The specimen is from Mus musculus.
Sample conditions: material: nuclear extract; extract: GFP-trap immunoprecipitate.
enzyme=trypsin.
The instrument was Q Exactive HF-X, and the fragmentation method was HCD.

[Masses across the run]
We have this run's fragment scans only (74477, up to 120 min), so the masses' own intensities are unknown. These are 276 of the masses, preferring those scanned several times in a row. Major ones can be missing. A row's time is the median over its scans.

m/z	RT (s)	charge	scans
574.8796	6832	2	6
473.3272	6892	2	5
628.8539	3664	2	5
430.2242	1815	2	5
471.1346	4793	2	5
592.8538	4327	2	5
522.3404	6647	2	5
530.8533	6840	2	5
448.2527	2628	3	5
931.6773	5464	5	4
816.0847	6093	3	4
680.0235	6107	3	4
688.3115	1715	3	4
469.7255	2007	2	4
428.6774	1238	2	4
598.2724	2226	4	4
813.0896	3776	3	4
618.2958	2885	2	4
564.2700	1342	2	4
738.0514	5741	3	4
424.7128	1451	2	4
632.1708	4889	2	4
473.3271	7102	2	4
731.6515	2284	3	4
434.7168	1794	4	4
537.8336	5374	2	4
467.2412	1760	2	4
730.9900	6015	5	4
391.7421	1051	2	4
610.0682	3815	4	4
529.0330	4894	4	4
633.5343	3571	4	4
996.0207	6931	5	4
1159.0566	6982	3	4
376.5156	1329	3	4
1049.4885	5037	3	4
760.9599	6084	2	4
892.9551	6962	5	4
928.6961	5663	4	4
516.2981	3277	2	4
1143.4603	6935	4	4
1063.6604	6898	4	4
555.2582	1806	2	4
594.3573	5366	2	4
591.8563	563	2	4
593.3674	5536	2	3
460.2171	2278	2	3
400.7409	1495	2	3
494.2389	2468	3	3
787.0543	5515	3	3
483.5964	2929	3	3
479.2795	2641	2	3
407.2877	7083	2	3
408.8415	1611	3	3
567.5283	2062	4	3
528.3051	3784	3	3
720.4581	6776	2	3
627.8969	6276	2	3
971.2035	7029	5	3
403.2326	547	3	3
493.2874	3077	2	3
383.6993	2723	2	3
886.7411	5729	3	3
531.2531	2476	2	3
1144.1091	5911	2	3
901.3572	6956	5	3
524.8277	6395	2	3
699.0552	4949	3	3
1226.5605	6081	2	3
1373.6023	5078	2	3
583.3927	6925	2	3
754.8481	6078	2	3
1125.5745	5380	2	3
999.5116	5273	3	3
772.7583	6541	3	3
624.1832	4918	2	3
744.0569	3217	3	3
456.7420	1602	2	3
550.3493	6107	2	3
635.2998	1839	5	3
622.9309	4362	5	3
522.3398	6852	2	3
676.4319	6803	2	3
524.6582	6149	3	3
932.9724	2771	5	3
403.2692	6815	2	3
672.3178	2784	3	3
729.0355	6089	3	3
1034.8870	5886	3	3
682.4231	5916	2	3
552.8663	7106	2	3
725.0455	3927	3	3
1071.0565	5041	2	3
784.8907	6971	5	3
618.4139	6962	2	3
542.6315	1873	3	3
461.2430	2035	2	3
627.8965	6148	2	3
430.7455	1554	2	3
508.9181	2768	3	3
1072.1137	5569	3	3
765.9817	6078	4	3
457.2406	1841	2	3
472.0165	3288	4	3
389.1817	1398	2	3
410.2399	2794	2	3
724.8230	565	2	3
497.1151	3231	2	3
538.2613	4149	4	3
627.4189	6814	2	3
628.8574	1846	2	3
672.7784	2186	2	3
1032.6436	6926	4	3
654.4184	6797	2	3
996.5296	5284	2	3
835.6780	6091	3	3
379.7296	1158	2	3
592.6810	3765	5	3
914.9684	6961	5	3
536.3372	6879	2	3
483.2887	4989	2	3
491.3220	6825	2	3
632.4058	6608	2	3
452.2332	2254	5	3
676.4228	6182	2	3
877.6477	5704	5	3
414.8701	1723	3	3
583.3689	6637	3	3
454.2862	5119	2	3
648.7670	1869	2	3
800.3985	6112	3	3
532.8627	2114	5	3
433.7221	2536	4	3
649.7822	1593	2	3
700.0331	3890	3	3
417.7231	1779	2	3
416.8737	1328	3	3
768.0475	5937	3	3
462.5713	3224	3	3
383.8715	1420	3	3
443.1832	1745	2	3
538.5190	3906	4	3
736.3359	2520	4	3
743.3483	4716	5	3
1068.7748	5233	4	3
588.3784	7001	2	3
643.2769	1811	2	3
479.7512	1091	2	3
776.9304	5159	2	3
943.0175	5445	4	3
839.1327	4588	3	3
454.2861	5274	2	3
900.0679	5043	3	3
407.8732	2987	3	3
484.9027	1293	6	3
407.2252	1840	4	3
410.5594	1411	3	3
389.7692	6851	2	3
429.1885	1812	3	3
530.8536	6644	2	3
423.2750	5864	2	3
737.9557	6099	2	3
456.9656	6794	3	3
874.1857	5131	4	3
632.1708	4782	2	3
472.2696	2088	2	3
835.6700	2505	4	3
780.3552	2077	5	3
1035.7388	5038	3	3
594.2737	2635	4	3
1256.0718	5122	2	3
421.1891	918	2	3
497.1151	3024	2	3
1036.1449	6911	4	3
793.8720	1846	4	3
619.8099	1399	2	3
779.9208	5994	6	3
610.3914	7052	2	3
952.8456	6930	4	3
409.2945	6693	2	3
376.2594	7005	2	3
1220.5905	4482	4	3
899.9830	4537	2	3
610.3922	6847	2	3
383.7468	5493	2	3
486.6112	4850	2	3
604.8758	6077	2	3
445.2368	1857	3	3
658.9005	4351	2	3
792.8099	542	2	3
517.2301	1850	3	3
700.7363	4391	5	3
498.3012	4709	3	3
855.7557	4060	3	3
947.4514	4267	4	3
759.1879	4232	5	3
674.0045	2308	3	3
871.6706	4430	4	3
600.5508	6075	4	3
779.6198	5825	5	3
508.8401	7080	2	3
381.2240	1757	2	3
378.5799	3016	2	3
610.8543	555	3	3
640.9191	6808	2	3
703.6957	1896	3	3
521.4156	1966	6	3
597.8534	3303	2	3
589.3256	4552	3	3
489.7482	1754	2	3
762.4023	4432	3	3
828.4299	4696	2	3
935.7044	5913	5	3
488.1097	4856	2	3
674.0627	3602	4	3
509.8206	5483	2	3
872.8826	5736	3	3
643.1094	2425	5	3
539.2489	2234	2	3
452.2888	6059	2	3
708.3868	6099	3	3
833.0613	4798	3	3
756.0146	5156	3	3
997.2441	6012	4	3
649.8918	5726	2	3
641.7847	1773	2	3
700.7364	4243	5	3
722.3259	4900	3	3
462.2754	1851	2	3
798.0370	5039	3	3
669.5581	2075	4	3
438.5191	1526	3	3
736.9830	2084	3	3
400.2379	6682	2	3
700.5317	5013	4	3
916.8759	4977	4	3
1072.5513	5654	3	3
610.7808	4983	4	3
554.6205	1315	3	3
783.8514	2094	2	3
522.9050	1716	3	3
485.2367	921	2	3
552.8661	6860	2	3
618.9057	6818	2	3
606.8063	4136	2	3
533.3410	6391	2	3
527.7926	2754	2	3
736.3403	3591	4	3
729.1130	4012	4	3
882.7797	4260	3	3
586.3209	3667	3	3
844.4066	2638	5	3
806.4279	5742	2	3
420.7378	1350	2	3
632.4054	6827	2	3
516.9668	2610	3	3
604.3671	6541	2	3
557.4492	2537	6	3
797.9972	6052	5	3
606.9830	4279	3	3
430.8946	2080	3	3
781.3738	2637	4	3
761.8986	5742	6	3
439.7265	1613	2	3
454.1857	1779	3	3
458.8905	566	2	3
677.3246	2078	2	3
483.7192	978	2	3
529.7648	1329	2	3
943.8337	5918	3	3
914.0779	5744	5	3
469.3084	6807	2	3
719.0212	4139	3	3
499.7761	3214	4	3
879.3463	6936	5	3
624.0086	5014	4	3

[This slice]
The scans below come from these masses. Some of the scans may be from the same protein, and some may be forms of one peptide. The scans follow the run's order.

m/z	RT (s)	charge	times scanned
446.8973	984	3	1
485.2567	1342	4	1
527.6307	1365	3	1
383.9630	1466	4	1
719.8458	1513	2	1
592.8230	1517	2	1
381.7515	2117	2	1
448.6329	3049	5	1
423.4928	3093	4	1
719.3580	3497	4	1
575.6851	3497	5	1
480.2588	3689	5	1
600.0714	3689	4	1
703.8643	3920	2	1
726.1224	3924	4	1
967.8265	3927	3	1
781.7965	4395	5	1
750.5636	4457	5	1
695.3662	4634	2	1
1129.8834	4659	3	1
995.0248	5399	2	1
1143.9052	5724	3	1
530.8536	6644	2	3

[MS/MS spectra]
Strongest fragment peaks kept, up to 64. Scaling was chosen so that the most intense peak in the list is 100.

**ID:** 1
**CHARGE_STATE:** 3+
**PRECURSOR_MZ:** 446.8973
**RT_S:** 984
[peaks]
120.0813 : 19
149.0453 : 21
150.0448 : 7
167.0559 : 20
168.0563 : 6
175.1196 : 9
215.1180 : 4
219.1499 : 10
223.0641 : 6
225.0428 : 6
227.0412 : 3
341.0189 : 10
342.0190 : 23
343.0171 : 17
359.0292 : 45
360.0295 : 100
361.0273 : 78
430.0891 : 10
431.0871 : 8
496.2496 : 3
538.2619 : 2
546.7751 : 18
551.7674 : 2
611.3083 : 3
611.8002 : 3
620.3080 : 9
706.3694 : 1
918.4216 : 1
Best hit: VFTTNNGRHHR
Estimated probability: 0.90
From: Histone deacetylase complex subunit SAP18 (Sap18, O55128)
Peak assignments: imm. F (120.0813), y_9^2 (546.7751), a_2 (219.1499), y_1 (175.1196), y_10^2 (620.3080), y_10-H2O^2 (611.3083), y_10-NH3^2 (611.8002), y_8^2 (496.2496), y_9-NH3^2 (538.2619)

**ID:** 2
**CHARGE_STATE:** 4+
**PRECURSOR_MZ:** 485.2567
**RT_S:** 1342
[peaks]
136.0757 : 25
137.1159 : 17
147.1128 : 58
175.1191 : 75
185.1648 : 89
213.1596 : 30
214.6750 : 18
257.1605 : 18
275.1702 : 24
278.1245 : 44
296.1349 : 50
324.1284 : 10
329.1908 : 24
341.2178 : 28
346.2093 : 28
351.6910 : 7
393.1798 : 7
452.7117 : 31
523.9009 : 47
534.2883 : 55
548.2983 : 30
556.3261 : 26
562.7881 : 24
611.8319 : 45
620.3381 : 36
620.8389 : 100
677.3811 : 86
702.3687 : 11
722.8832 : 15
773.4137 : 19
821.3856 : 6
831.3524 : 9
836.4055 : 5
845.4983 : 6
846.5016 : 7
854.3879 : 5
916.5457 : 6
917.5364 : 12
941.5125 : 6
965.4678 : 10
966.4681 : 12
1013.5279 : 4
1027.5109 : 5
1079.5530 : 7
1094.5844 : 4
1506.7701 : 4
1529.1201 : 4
Best hit: SAHPTESLRKEPASTAGAK
Estimated probability: 0.90
From: Breast cancer type 1 susceptibility protein homolog (Brca1, P48754)
Peak assignments: y_1 (147.1128), y_6 (534.2883), b_3 (296.1349), b_3-H2O (278.1245), y_16^3 (548.2983), y_4 (346.2093), y_3 (275.1702), y_15^2 (773.4137), y_3-H2O (257.1605), y_14^2 (722.8832), y_8 (702.3687), y_8^2 (351.6910), y_10-H2O (941.5125)

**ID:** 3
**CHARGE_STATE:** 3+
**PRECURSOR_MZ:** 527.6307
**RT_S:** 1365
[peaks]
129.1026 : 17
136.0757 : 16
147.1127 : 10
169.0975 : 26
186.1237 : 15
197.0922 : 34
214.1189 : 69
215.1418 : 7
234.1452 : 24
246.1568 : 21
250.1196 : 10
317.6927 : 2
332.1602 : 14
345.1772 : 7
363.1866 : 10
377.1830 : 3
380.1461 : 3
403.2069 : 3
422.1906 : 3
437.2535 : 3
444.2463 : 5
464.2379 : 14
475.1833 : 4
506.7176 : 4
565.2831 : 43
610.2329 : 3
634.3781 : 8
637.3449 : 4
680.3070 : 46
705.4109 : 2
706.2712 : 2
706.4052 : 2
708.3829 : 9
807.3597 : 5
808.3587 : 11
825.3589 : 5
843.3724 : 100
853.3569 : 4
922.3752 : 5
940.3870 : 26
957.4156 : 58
Best hit: RQPSPAAPAAPHRPK
Estimated probability: 0.90
From: Zinc finger protein 48 (Znf48, Q3US17)
Peak assignments: y_1-H2O (129.1026), y_1 (147.1127), b_7 (708.3829), y_5 (634.3781), b_6 (637.3449), y_8^2 (437.2535), y_6 (705.4109), y_5^2 (317.6927)

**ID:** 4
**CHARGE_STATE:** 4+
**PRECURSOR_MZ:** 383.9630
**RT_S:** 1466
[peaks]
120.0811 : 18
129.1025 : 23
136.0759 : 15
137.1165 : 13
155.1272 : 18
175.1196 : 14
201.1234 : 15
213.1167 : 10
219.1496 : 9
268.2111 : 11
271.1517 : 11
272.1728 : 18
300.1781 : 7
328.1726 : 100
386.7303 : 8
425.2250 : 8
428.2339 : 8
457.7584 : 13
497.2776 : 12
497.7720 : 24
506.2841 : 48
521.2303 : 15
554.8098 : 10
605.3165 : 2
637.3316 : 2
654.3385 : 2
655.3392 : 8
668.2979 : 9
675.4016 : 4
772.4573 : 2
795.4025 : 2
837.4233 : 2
Best hit: NRGPPPSWGRRPR
Estimated probability: 0.99
From: Serine/arginine-rich splicing factor 3 (Srsf3, P84104)
Peak assignments: b_3 (328.1726), y_8^2 (506.2841), y_8-NH3^2 (497.7720), y_2 (272.1728), y_1 (175.1196), y_7^2 (457.7584), y_8-H2O^2 (497.2776), b_2 (271.1517), y_9^2 (554.8098), b_4^2 (213.1167), b_4 (425.2250), a_3 (300.1781)

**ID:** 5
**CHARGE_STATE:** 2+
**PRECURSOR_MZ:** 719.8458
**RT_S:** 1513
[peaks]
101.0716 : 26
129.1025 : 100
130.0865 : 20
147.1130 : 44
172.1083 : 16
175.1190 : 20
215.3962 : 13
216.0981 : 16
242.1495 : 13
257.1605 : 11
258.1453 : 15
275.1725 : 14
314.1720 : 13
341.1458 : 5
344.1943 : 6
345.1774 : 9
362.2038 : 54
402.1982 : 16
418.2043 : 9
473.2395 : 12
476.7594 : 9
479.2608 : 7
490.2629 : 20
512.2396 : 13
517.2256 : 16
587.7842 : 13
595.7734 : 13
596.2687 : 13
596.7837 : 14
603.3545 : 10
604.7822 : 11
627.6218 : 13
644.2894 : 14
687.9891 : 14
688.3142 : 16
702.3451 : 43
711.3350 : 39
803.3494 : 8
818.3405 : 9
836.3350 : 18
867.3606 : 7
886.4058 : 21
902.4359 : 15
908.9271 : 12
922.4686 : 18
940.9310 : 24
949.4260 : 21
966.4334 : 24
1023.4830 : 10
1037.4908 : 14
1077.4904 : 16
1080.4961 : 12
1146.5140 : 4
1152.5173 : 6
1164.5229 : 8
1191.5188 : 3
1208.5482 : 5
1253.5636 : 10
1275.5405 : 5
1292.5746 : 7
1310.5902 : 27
Best hit: KGTDDSMTLQSQK
Estimated probability: 0.99
From: Histone deacetylase complex subunit SAP18 (Sap18, O55128)
Peak assignments: y_1-H2O (129.1025), y_3 (362.2038), y_1 (147.1130), p-NH3^2 (711.3350), y_12 (1310.5902), imm. Q (101.0716), b_9 (949.4260), y_1-NH3 (130.0865), y_4 (490.2629), y_8 (922.4686), b_4 (402.1982), b_10 (1077.4904), int. QS (216.0981), b_5 (517.2256), y_2-NH3 (258.1453), y_2 (275.1725), y_9 (1037.4908), int. LQ (242.1495), y_4-NH3 (473.2395), y_2-H2O (257.1605), y_5 (603.3545), y_11 (1253.5636), y_3-NH3 (345.1774), b_8-H2O (818.3405), b_11 (1164.5229), b_12 (1292.5746), y_10 (1152.5173), y_3-H2O (344.1943), b_12-NH3 (1275.5405), b_11-H2O (1146.5140)

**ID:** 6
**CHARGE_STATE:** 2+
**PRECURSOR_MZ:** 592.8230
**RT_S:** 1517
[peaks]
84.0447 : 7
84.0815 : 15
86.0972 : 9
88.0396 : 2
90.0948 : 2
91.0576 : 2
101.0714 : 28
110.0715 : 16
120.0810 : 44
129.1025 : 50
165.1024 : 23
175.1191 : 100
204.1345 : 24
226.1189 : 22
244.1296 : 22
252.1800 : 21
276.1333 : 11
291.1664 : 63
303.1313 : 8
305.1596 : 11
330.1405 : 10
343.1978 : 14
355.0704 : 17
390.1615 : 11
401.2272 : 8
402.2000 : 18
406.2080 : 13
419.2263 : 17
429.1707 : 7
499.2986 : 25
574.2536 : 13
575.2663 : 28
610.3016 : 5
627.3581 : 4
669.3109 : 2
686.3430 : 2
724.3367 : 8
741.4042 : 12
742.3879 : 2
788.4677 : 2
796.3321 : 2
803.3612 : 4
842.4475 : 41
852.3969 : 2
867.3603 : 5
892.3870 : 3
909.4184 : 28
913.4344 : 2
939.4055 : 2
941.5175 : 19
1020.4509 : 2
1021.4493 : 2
Best hit: DKVTNQPLGGR
Estimated probability: 0.99
From: DNA-directed RNA polymerase I subunit RPA2 (Polr1b, P70700)
Peak assignments: y_1 (175.1191), y_8 (842.4475), imm. Q (101.0714), y_5 (499.2986), b_2 (244.1296), b_2-H2O (226.1189), y_9 (941.5175), imm. K-NH3 (84.0815), b_3 (343.1978), y_7 (741.4042), imm. L/I (86.0972), imm. Q-NH3 (84.0447), y_6 (627.3581), b_6 (686.3430), a_1 (88.0396)

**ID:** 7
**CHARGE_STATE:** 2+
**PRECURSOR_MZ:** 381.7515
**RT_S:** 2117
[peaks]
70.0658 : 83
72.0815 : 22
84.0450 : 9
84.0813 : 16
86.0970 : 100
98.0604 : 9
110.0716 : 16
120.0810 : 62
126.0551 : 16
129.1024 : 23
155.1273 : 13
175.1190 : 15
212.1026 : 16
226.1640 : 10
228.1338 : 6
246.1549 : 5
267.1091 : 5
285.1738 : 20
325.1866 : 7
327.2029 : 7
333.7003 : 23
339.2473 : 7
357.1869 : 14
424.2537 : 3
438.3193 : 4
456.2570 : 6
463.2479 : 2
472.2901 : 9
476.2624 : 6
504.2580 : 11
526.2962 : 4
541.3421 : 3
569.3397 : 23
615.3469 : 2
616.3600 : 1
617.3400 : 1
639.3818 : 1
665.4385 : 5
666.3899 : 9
Best hit: SR[Label:13C(6)15N(4)]AVLAK[Label:13C(6)15N(2)]
Estimated probability: 0.40
Could also be: another sequence or form (0.60)
From: Something about silencing protein 10 (Utp3, Q9JI13), if the peptide is right
Peak assignments: imm. L/I (86.0970), imm. V (72.0815), y_1 (155.1273), y_2 (226.1640), b_3 (325.1866), y_3 (339.2473), y_4 (438.3193), b_4 (424.2537)

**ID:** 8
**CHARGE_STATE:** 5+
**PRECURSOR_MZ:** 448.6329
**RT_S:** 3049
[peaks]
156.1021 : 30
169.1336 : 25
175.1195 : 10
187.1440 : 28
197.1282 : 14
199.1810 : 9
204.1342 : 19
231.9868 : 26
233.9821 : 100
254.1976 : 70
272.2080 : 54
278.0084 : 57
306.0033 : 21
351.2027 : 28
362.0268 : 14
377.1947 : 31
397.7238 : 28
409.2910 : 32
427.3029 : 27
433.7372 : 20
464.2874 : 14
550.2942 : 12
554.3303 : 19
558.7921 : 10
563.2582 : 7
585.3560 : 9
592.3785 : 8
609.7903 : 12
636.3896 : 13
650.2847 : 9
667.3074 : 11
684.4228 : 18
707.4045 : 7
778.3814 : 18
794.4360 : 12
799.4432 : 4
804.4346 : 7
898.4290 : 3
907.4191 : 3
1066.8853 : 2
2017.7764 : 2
Best hit: SGRDFSKPVEDNISDKIFGK
Estimated probability: 0.99
From: Breast cancer type 1 susceptibility protein homolog (Brca1, P48754)
Peak assignments: y_3 (351.2027), y_7^2 (397.7238), y_2 (204.1342), b_7 (778.3814), y_4 (464.2874), b_11^2 (609.7903), y_7 (794.4360), b_6 (650.2847), y_5 (592.3785), y_6 (707.4045), b_5 (563.2582)

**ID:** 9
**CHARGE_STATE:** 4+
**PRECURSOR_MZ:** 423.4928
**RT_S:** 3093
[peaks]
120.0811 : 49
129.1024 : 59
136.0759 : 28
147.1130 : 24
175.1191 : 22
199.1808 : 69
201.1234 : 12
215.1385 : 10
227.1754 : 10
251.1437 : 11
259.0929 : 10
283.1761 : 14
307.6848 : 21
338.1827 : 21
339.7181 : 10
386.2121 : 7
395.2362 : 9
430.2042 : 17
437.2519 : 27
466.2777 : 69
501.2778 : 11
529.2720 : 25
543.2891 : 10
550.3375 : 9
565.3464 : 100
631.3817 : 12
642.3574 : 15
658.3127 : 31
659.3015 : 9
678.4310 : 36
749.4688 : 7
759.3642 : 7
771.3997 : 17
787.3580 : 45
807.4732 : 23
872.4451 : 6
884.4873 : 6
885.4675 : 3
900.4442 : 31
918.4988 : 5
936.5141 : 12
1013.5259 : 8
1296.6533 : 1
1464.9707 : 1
Best hit: LIGRDTVEEIVYRK
Estimated probability: 0.99
From: Chromodomain-helicase-DNA-binding protein 1-like (Chd1l, Q9CXF7)
Peak assignments: y_4 (565.3464), y_3 (466.2777), a_2 (199.1808), y_1-H2O (129.1024), y_5 (678.4310), imm. Y (136.0759), y_1 (147.1130), y_6 (807.4732), int. GRDT (430.2042), y_4^2 (283.1761), y_7 (936.5141), int. TV (201.1234), b_2 (227.1754), y_5^2 (339.7181), int. EE (259.0929), y_6-H2O^2 (395.2362), b_9 (1013.5259), b_8 (884.4873), y_7-H2O (918.4988)

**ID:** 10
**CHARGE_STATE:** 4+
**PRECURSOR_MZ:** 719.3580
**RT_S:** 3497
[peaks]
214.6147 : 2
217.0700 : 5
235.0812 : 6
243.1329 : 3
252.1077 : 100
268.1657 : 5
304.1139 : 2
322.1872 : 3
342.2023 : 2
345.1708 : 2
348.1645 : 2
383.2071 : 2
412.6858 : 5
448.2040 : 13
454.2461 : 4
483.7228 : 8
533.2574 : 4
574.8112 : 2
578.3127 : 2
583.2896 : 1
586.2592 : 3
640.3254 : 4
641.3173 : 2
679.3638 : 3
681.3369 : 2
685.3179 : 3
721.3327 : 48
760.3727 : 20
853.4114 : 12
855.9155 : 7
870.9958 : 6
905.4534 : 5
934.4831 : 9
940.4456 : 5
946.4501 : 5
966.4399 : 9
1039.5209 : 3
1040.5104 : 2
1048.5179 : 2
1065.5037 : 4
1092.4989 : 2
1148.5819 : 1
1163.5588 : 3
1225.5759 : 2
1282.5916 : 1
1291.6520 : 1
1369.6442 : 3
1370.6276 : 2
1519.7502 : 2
Best hit: RHESNAEAAVVLEVSNEVDGGFSSSRK
Estimated probability: 0.90
From: Breast cancer type 1 susceptibility protein homolog (Brca1, P48754)
Peak assignments: b_8^2 (448.2040), b_9 (966.4399), b_9^2 (483.7228), y_16^2 (855.9155), y_9 (940.4456), y_17^2 (905.4534), b_7^2 (412.6858), b_10 (1065.5037), b_10^2 (533.2574), y_13^2 (685.3179), y_10 (1039.5209), y_13 (1369.6442), int. VLE (342.2023), b_6^2 (348.1645), y_12 (1282.5916)
Another precursor seems to contribute: APVWWPMKDNPGTTTASTAK (3+), giving b_3 (268.1657), b_4 (454.2461), y_6 (578.3127), b_5 (640.3254), y_7 (679.3638), y_10 (934.4831), y_12 (1163.5588), b_10 (1225.5759), y_13 (1291.6520), y_15 (1519.7502)

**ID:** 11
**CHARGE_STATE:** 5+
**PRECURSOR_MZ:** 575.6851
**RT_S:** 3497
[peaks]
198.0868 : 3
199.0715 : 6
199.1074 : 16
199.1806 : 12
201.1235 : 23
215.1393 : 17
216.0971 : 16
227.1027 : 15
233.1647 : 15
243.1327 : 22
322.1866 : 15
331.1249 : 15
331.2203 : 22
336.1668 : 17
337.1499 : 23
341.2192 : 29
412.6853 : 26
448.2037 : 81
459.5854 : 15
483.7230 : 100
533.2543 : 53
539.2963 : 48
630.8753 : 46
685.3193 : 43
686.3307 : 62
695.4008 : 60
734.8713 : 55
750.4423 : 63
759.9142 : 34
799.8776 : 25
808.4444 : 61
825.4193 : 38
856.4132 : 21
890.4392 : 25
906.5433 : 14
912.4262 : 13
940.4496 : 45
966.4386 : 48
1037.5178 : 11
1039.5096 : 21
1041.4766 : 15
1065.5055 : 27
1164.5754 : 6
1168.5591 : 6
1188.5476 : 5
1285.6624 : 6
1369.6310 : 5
Same neutral mass as scan 10, in a different charge state and at about the same time. Shared peaks include that scan's b_9, b_9^2, b_10, b_10^2, y_9, y_10, y_13 and y_13^2.
Best hit: RHESNAEAAVVLEVSNEVDGGFSSSRK
Estimated probability: 0.90
From: Breast cancer type 1 susceptibility protein homolog (Brca1, P48754)
Peak assignments: b_9^2 (483.7230), b_8^2 (448.2037), b_10^2 (533.2543), b_9 (966.4386), y_9 (940.4496), y_13^2 (685.3193), y_8 (825.4193), int. AAVV (341.2192), b_10 (1065.5055), b_7^2 (412.6853), y_10 (1039.5096), int. ESN (331.1249), a_10 (1037.5178), b_11 (1164.5754), y_11 (1168.5591), y_13 (1369.6310)

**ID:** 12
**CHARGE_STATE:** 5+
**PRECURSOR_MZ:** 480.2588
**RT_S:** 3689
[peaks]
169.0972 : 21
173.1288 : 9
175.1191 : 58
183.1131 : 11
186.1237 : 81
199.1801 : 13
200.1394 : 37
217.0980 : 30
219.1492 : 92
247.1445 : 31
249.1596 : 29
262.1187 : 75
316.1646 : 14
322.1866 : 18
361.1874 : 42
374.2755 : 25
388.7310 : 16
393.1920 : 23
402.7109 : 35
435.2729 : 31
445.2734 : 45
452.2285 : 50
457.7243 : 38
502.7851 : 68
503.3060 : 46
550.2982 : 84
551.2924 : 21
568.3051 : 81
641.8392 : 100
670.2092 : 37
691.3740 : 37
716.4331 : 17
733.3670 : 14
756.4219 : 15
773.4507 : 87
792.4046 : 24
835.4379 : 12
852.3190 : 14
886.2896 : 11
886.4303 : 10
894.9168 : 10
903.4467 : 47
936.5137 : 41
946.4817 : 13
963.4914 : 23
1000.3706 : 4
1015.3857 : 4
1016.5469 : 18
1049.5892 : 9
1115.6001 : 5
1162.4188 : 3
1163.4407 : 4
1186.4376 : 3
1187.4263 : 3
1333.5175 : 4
Best hit: KGTHFNFAIVFMDLKRPGYR
Estimated probability: 0.90
From: Histone deacetylase complex subunit SAP18 (Sap18, O55128)
Peak assignments: y_10^2 (641.8392), b_2 (186.1237), y_9^2 (568.3051), y_8^2 (502.7851), y_1 (175.1191), b_8^2 (452.2285), b_8 (903.4467), y_7^2 (445.2734), y_11^2 (691.3740), b_2-NH3 (169.0972), y_6^2 (388.7310), b_10 (1115.6001)

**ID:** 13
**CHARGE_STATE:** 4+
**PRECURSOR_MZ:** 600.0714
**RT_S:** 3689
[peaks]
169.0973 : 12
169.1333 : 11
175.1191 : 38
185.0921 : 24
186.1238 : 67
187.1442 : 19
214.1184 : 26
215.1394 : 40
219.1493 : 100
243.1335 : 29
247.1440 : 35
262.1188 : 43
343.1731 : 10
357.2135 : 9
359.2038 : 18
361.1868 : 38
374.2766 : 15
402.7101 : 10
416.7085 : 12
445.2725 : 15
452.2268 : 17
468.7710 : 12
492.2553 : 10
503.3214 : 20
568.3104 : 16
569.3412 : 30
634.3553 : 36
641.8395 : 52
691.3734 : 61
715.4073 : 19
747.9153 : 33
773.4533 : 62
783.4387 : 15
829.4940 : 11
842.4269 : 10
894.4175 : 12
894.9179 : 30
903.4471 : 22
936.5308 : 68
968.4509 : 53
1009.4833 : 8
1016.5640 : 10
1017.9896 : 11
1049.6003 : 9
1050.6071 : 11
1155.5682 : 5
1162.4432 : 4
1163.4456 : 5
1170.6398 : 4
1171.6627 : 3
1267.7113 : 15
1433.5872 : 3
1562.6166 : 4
Same neutral mass as scan 12, at another charge and at about the same time. Shared peaks include that scan's b_2, b_8, b_8^2, y_1, y_7^2, y_9^2, y_10^2 and y_11^2.
Best hit: KGTHFNFAIVFMDLKRPGYR
Estimated probability: 0.99
From: Histone deacetylase complex subunit SAP18 (Sap18, O55128)
Peak assignments: b_2 (186.1238), y_11^2 (691.3734), y_10^2 (641.8395), y_1 (175.1191), y_12^2 (747.9153), b_8 (903.4471), b_8^2 (452.2268), y_9^2 (568.3104), y_7^2 (445.2725), y_13^2 (783.4387), b_7^2 (416.7085), b_2-NH3 (169.0973), y_4 (492.2553), b_6^2 (343.1731), int. DLK (357.2135)

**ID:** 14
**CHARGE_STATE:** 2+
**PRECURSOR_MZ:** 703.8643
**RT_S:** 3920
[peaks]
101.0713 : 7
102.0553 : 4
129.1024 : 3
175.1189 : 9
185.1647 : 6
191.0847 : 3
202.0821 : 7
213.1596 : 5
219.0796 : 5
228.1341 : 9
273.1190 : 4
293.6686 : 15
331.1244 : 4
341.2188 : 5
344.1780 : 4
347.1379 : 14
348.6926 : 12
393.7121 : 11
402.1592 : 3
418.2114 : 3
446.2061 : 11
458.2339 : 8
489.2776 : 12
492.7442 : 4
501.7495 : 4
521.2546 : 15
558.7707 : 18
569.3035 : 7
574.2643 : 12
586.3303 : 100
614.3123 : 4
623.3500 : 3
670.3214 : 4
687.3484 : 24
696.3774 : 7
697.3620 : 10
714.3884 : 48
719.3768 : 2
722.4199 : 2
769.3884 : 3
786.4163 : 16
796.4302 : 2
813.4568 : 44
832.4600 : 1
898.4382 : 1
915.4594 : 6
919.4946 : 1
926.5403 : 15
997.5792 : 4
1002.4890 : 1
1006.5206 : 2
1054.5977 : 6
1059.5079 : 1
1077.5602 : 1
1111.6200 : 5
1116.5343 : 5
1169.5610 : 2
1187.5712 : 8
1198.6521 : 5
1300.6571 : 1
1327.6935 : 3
Best hit: ISEASSIEAAMGIK
Estimated probability: 0.80
Could also be: another sequence or form (0.20)
From: Homeobox protein TGIF1 (Tgif1, P70284), if the peptide is right
Peak assignments: imm. E (102.0553), y_1-H2O (129.1024), y_10 (1006.5206), y_7 (719.3768), y_9 (919.4946), y_11 (1077.5602), y_8 (832.4600)

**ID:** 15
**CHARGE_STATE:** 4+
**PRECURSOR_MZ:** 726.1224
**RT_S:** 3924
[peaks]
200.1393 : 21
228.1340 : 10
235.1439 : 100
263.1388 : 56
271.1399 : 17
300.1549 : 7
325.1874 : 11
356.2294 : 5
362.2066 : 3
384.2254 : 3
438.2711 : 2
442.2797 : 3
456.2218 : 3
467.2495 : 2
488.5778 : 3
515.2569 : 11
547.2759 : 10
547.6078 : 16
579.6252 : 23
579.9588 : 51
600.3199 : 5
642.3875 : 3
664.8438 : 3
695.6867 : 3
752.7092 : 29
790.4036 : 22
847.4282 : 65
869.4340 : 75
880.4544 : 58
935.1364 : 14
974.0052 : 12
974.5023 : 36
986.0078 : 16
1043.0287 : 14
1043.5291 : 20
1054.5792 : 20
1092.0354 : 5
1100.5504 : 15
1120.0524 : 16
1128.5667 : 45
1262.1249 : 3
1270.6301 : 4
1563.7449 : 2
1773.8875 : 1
Best hit: VYVGNLGNNGNKTELERAFGYYGPLR
Estimated probability: 0.90
From: Serine/arginine-rich splicing factor 3 (Srsf3, P84104)
Peak assignments: a_2 (235.1439), y_23^3 (847.4282), y_24^3 (880.4544), b_2 (263.1388), y_20^2 (1128.5667), y_20^3 (752.7092), y_21^3 (790.4036), int. NL-CO (200.1393), y_9 (1043.5291), int. VGN (271.1399), y_17^2 (986.0078), y_20-NH3^2 (1120.0524), y_18^2 (1043.0287), b_5-H2O (515.2569), int. NL (228.1340), y_10^2 (600.3199), y_23^2 (1270.6301), b_3 (362.2066), y_18^3 (695.6867), y_11^2 (664.8438), y_4 (442.2797), int. VGNL (384.2254), y_23-NH3^2 (1262.1249)

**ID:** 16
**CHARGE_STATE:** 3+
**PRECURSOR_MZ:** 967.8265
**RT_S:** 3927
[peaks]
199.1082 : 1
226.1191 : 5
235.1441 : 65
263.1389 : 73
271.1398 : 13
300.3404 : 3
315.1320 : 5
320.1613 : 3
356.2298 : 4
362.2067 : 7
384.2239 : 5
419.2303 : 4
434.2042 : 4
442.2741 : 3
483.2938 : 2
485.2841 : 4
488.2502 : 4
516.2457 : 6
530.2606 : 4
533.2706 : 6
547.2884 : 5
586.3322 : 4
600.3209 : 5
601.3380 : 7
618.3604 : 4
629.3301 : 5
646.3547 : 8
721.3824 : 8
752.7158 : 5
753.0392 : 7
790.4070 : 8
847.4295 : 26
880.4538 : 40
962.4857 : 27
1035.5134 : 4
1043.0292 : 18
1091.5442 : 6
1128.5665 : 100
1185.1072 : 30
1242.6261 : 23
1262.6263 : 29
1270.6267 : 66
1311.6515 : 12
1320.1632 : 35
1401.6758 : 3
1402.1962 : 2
Same neutral mass as scan 15, in a different charge state and at about the same time. Recurring here: that scan's b_3, y_4, y_10^2, y_18^2, y_20^2, y_23^2, y_23^3 and y_24^3.
Best hit: VYVGNLGNNGNKTELERAFGYYGPLR
Estimated probability: 0.90
From: Serine/arginine-rich splicing factor 3 (Srsf3, P84104)
Peak assignments: y_20^2 (1128.5665), b_2 (263.1389), y_23^2 (1270.6267), a_2 (235.1441), y_24^3 (880.4538), y_24^2 (1320.1632), y_21^2 (1185.1072), y_23^3 (847.4295), y_18^2 (1043.0292), int. VGN (271.1398), y_11-NH3 (1311.6515), y_12^2 (721.3824), b_6 (646.3547), b_3 (362.2067), b_5-NH3 (516.2457), y_19-NH3^2 (1091.5442), b_5 (533.2706), int. VGNL (384.2239), b_6-NH3 (629.3301), y_10^2 (600.3209), int. YVGN (434.2042), a_6 (618.3604), b_4 (419.2303), int. YVG (320.1613), y_4 (442.2741), y_25^2 (1401.6758)

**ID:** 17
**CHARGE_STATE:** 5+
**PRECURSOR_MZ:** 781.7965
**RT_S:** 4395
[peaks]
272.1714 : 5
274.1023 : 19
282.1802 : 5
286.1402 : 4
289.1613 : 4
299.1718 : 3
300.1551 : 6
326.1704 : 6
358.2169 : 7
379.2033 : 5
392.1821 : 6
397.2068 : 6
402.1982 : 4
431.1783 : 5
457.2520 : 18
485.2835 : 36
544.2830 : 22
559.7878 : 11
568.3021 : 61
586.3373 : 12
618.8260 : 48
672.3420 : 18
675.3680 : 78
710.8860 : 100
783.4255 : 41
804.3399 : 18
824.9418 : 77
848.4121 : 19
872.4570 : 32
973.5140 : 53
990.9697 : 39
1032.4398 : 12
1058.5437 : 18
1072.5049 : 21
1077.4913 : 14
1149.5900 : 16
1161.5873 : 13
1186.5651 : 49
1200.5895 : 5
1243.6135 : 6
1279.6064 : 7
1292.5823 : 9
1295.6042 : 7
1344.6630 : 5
Against scan 5, this peptide measures about 2466.27 Da heavier. The peaks in common include that scan's b_4, b_10 and b_12.
Best hit: KGTDDSMTLQSQKFQIGDYLDIAITPPNRAPPSSGR
Estimated probability: 0.90
From: Histone deacetylase complex subunit SAP18 (Sap18, O55128)
Peak assignments: y_14^2 (710.8860), y_13^2 (675.3680), y_16^2 (824.9418), y_11^2 (568.3021), b_21^2 (1186.5651), y_12^2 (618.8260), b_18^2 (990.9697), b_19^2 (1072.5049), int. GTD (274.1023), b_15^2 (848.4121), b_10 (1077.4913), y_11-NH3^2 (559.7878), b_12 (1292.5823), int. DYL (392.1821), int. DIA (300.1551), y_11^3 (379.2033), b_4 (402.1982), int. IGD (286.1402), int. QIG (299.1718)

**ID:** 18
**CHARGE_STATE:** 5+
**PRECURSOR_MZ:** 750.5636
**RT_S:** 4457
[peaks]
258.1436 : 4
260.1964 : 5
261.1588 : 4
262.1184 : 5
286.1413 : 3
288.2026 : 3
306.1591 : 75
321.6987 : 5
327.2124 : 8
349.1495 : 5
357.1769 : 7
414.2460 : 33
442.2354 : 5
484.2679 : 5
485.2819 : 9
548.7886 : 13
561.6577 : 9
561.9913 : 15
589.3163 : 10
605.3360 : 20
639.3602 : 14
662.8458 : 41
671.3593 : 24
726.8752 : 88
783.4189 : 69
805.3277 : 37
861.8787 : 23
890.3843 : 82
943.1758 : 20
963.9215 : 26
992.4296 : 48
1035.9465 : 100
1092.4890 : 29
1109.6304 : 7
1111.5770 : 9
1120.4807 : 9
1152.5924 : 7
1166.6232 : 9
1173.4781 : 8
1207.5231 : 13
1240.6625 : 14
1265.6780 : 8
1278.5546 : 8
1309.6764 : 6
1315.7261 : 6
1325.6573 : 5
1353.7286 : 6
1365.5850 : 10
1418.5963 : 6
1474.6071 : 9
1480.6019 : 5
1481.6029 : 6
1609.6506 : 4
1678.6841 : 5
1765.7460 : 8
Best hit: RGLSPQEKAELDQLLSGFGLEDSASSHKDMTDMR
Estimated probability: 0.99
From: Tensin-3 (Tns3, Q5SSZ5)
Peak assignments: y_19^2 (1035.9465), b_13^2 (726.8752), y_16^2 (890.3843), y_2 (306.1591), b_14^2 (783.4189), y_18^2 (992.4296), b_12^2 (662.8458), y_14^2 (805.3277), b_4 (414.2460), y_20^2 (1092.4890), y_17^2 (963.9215), y_15^2 (861.8787), b_11^2 (605.3360), b_6 (639.3602), b_10^2 (548.7886), y_10 (1207.5231), y_12 (1365.5850), b_16^3 (589.3163), y_9 (1120.4807), b_3 (327.2124), y_11 (1278.5546), int. LDQ (357.1769), y_13 13C (1481.6029), y_13 (1480.6019), b_9^2 (484.2679), b_12^3 (442.2354), int. SGFG (349.1495), int. GFG (262.1184), y_14 (1609.6506), int. EK (258.1436)

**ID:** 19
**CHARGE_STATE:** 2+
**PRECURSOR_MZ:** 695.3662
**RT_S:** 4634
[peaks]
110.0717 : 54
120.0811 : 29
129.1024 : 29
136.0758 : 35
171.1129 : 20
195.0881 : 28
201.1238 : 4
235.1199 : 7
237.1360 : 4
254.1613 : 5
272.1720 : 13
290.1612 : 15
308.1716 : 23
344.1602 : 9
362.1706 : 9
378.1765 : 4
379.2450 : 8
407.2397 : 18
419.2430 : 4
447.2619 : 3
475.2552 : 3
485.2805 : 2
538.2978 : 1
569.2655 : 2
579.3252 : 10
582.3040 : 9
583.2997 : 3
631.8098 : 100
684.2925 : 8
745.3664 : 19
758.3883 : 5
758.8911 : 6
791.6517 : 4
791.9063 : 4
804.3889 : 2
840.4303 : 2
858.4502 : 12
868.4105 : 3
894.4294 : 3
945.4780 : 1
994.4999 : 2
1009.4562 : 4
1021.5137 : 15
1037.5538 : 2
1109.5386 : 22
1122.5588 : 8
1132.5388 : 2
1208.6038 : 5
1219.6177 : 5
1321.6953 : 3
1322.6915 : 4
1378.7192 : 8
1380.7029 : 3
Best hit: GIPTYIYYFPR
Estimated probability: 0.99
From: Chromodomain-helicase-DNA-binding protein 1-like (Chd1l, Q9CXF7)
Peak assignments: imm. Y (136.0758), imm. F (120.0811), b_2 (171.1129), y_5 (745.3664), y_7 (1021.5137), y_2 (272.1720), y_6 (858.4502), int. PTY (362.1706), int. PTY-H2O (344.1602), y_4 (582.3040), y_8 (1122.5588), y_9 (1219.6177), y_2-H2O (254.1613), y_3 (419.2430), int. IPTY (475.2552)

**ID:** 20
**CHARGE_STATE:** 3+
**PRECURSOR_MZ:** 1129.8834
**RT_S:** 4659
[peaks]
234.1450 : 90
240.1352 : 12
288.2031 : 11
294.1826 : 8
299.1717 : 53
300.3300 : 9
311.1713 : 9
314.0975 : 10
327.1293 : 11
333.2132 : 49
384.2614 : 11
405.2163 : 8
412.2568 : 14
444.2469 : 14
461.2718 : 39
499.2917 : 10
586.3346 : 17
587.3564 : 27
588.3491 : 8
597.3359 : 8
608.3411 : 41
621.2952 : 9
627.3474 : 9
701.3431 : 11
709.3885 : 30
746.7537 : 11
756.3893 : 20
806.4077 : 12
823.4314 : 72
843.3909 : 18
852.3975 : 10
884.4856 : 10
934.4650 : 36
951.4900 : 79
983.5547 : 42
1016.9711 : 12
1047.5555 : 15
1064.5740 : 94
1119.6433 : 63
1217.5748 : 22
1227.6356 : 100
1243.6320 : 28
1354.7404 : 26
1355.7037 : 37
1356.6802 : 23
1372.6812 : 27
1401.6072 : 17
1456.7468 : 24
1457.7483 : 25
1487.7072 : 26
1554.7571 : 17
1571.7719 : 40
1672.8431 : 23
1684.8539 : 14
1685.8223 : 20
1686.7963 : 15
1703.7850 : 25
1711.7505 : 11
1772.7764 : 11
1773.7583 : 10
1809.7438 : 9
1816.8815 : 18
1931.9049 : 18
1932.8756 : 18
Best hit: ALNLSQEKVEMEDSELDTQYLQNTFQVSK
Estimated probability: 0.99
From: Breast cancer type 1 susceptibility protein homolog (Brca1, P48754)
Peak assignments: y_10 (1227.6356), y_9 (1064.5740), y_2 (234.1450), y_8 (951.4900), y_7 (823.4314), b_3 (299.1717), y_3 (333.2132), b_9 (983.5547), y_5 (608.3411), y_13 (1571.7719), y_4 (461.2718), y_11 (1355.7037), y_8-NH3 (934.4650), y_6 (709.3885), b_11 (1243.6320), b_12 (1372.6812), b_13 (1487.7072), b_15 (1703.7850), y_12 13C (1457.7483), y_12 (1456.7468), b_7 (756.3893), b_16 (1816.8815), b_17 (1931.9049), b_15-H2O^2 (843.3909), y_13-NH3 (1554.7571), y_9-NH3 (1047.5555), b_4 (412.2568), y_4-NH3 (444.2469), y_14 (1684.8539), b_18^2 (1016.9711), y_7-NH3 (806.4077), a_4 (384.2614), b_15^2 (852.3975), b_5 (499.2917), b_8 (884.4856), b_6 (627.3474), int. QYL (405.2163)

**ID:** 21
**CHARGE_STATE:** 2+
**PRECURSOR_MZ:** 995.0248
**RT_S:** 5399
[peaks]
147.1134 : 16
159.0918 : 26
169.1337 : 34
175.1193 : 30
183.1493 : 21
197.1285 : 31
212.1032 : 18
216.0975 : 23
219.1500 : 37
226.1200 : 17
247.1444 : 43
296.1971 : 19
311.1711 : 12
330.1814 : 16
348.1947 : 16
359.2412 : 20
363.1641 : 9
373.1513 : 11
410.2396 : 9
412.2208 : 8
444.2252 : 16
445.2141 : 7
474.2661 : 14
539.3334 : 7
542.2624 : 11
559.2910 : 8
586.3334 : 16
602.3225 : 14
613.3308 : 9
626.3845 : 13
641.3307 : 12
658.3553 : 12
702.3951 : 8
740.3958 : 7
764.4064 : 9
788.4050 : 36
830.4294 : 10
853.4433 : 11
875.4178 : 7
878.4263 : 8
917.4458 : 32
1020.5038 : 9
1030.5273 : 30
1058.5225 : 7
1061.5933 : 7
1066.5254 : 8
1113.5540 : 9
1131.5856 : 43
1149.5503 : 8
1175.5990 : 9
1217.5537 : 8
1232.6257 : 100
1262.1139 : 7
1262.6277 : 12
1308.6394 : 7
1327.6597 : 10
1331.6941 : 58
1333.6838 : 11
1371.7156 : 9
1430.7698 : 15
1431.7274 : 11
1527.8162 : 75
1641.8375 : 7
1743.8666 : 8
Best hit: VFTNPVVTTLEWQDALR
Estimated probability: 0.99
From: Tastin (Troap, B7ZNG4)
Peak assignments: y_10 (1232.6257), y_13 (1527.8162), y_11 (1331.6941), y_9 (1131.5856), b_2 (247.1444), a_2 (219.1500), y_6 (788.4050), int. PV-CO (169.1337), y_7 (917.4458), int. PV (197.1285), y_8 (1030.5273), y_1 (175.1193), imm. W (159.0918), int. TN (216.0975), y_3 (359.2412), int. PVV (296.1971), int. NP (212.1032), b_3-H2O (330.1814), b_3 (348.1947), b_4-H2O (444.2252), y_12 (1430.7698), y_5 (602.3225), y_4 (474.2661), b_6 (658.3553), b_6-NH3 (641.3307), int. NPV (311.1711), b_5-NH3 (542.2624), y_9-H2O (1113.5540), y_13^2 (764.4064), int. NPVV (410.2396), int. FTN (363.1641), b_5 (559.2910), int. TNPV (412.2208), b_7-NH3 (740.3958), b_4-NH3 (445.2141), y_14 (1641.8375)

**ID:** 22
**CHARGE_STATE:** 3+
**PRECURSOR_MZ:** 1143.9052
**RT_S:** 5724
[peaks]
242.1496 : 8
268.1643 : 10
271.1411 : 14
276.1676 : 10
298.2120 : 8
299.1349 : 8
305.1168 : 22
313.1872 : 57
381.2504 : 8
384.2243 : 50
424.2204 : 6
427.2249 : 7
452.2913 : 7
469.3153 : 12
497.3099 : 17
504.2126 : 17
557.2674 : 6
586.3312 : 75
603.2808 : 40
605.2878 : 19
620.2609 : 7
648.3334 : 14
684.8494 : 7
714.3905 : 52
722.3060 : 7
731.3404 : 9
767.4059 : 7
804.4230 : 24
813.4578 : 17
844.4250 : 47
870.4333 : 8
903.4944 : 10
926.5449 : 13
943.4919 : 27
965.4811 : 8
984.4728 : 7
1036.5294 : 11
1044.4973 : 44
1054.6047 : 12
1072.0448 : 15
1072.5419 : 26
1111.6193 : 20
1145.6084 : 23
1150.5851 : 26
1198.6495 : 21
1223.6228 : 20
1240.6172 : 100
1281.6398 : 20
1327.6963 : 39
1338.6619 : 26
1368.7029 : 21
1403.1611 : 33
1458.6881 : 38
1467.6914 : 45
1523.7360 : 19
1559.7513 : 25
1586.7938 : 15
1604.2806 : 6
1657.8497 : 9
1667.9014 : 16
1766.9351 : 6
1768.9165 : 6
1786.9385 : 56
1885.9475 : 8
Best hit: LAQALQEDDFGVAWVEAFAKPVPQVDEAETR
Estimated probability: 0.99
From: Something about silencing protein 10 (Utp3, Q9JI13)
Peak assignments: y_11 (1240.6172), b_3 (313.1872), b_4 (384.2243), y_9 (1044.4973), y_26-NH3^2 (1458.6881), y_25^2 (1403.1611), y_17^2 (943.4919), y_24^2 (1338.6619), y_19^2 13C (1072.5419), y_12 (1368.7029), y_22^2 (1223.6228), y_5 (605.2878), y_27^2 (1523.7360), b_5 (497.3099), y_19^2 (1072.0448), y_14 (1586.7938), int. AQA (271.1411), a_5 (469.3153), y_18^2 (1036.5294), y_2 (276.1676), y_15 (1657.8497), int. LQ (242.1496), y_17 (1885.9475), b_9 (984.4728), y_12^2 (684.8494), y_16-H2O (1768.9165)

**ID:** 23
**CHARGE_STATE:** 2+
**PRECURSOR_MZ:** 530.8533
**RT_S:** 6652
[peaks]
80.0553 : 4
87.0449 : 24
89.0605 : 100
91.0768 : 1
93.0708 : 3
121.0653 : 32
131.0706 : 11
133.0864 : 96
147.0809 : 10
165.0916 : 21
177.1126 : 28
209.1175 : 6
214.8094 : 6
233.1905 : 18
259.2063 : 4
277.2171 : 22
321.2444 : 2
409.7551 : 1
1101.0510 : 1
Best hit: no confident match

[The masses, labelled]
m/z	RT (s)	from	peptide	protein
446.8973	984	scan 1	VFTTNNGRHHR	Sap18
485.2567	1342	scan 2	SAHPTESLRKEPASTAGAK	Brca1
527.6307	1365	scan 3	RQPSPAAPAAPHRPK	Znf48
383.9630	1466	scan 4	NRGPPPSWGRRPR	Srsf3
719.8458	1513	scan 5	KGTDDSMTLQSQK	Sap18
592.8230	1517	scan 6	DKVTNQPLGGR	Polr1b
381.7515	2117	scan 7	SR[Label:13C(6)15N(4)]AVLAK[Label:13C(6)15N(2)] (only a guess)	Utp3, if the peptide is right
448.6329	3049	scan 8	SGRDFSKPVEDNISDKIFGK	Brca1
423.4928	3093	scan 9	LIGRDTVEEIVYRK	Chd1l
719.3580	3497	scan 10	RHESNAEAAVVLEVSNEVDGGFSSSRK	Brca1
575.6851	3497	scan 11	RHESNAEAAVVLEVSNEVDGGFSSSRK	Brca1
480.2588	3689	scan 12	KGTHFNFAIVFMDLKRPGYR	Sap18
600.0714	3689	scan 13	KGTHFNFAIVFMDLKRPGYR	Sap18
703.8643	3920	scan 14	ISEASSIEAAMGIK (uncertain)	Tgif1, if the peptide is right
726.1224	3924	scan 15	VYVGNLGNNGNKTELERAFGYYGPLR	Srsf3
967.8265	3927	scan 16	VYVGNLGNNGNKTELERAFGYYGPLR	Srsf3
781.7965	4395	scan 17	KGTDDSMTLQSQKFQIGDYLDIAITPPNRAPPSSGR	Sap18
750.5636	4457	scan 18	RGLSPQEKAELDQLLSGFGLEDSASSHKDMTDMR	Tns3
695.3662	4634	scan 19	GIPTYIYYFPR	Chd1l
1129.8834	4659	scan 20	ALNLSQEKVEMEDSELDTQYLQNTFQVSK	Brca1
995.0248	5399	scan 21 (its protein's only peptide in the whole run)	VFTNPVVTTLEWQDALR	Troap (rests on one peptide)
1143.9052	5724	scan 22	LAQALQEDDFGVAWVEAFAKPVPQVDEAETR	Utp3
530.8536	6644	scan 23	unlabelled	-

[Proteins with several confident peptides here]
- Scans 1, 5, 12, 13 and 17: 4 peptides of Histone deacetylase complex subunit SAP18 (Sap18, O55128). These scans cover residues 32-42, 83-102 and 114-149 of its 153 residues.
- Scans 2, 8, 10, 11 and 20: 4 peptides of Breast cancer type 1 susceptibility protein homolog (Brca1, P48754). These scans cover residues 399-425, 441-460, 561-579 and 827-855 of its 1812 residues.
- Scans 4, 15 and 16: 2 peptides of Serine/arginine-rich splicing factor 3 (Srsf3, P84104). These scans cover residues 12-37 and 89-101 of its 164 residues.
- Scans 9 and 19: 2 peptides of Chromodomain-helicase-DNA-binding protein 1-like (Chd1l, Q9CXF7). These scans cover residues 463-476 and 872-882 of its 900 residues.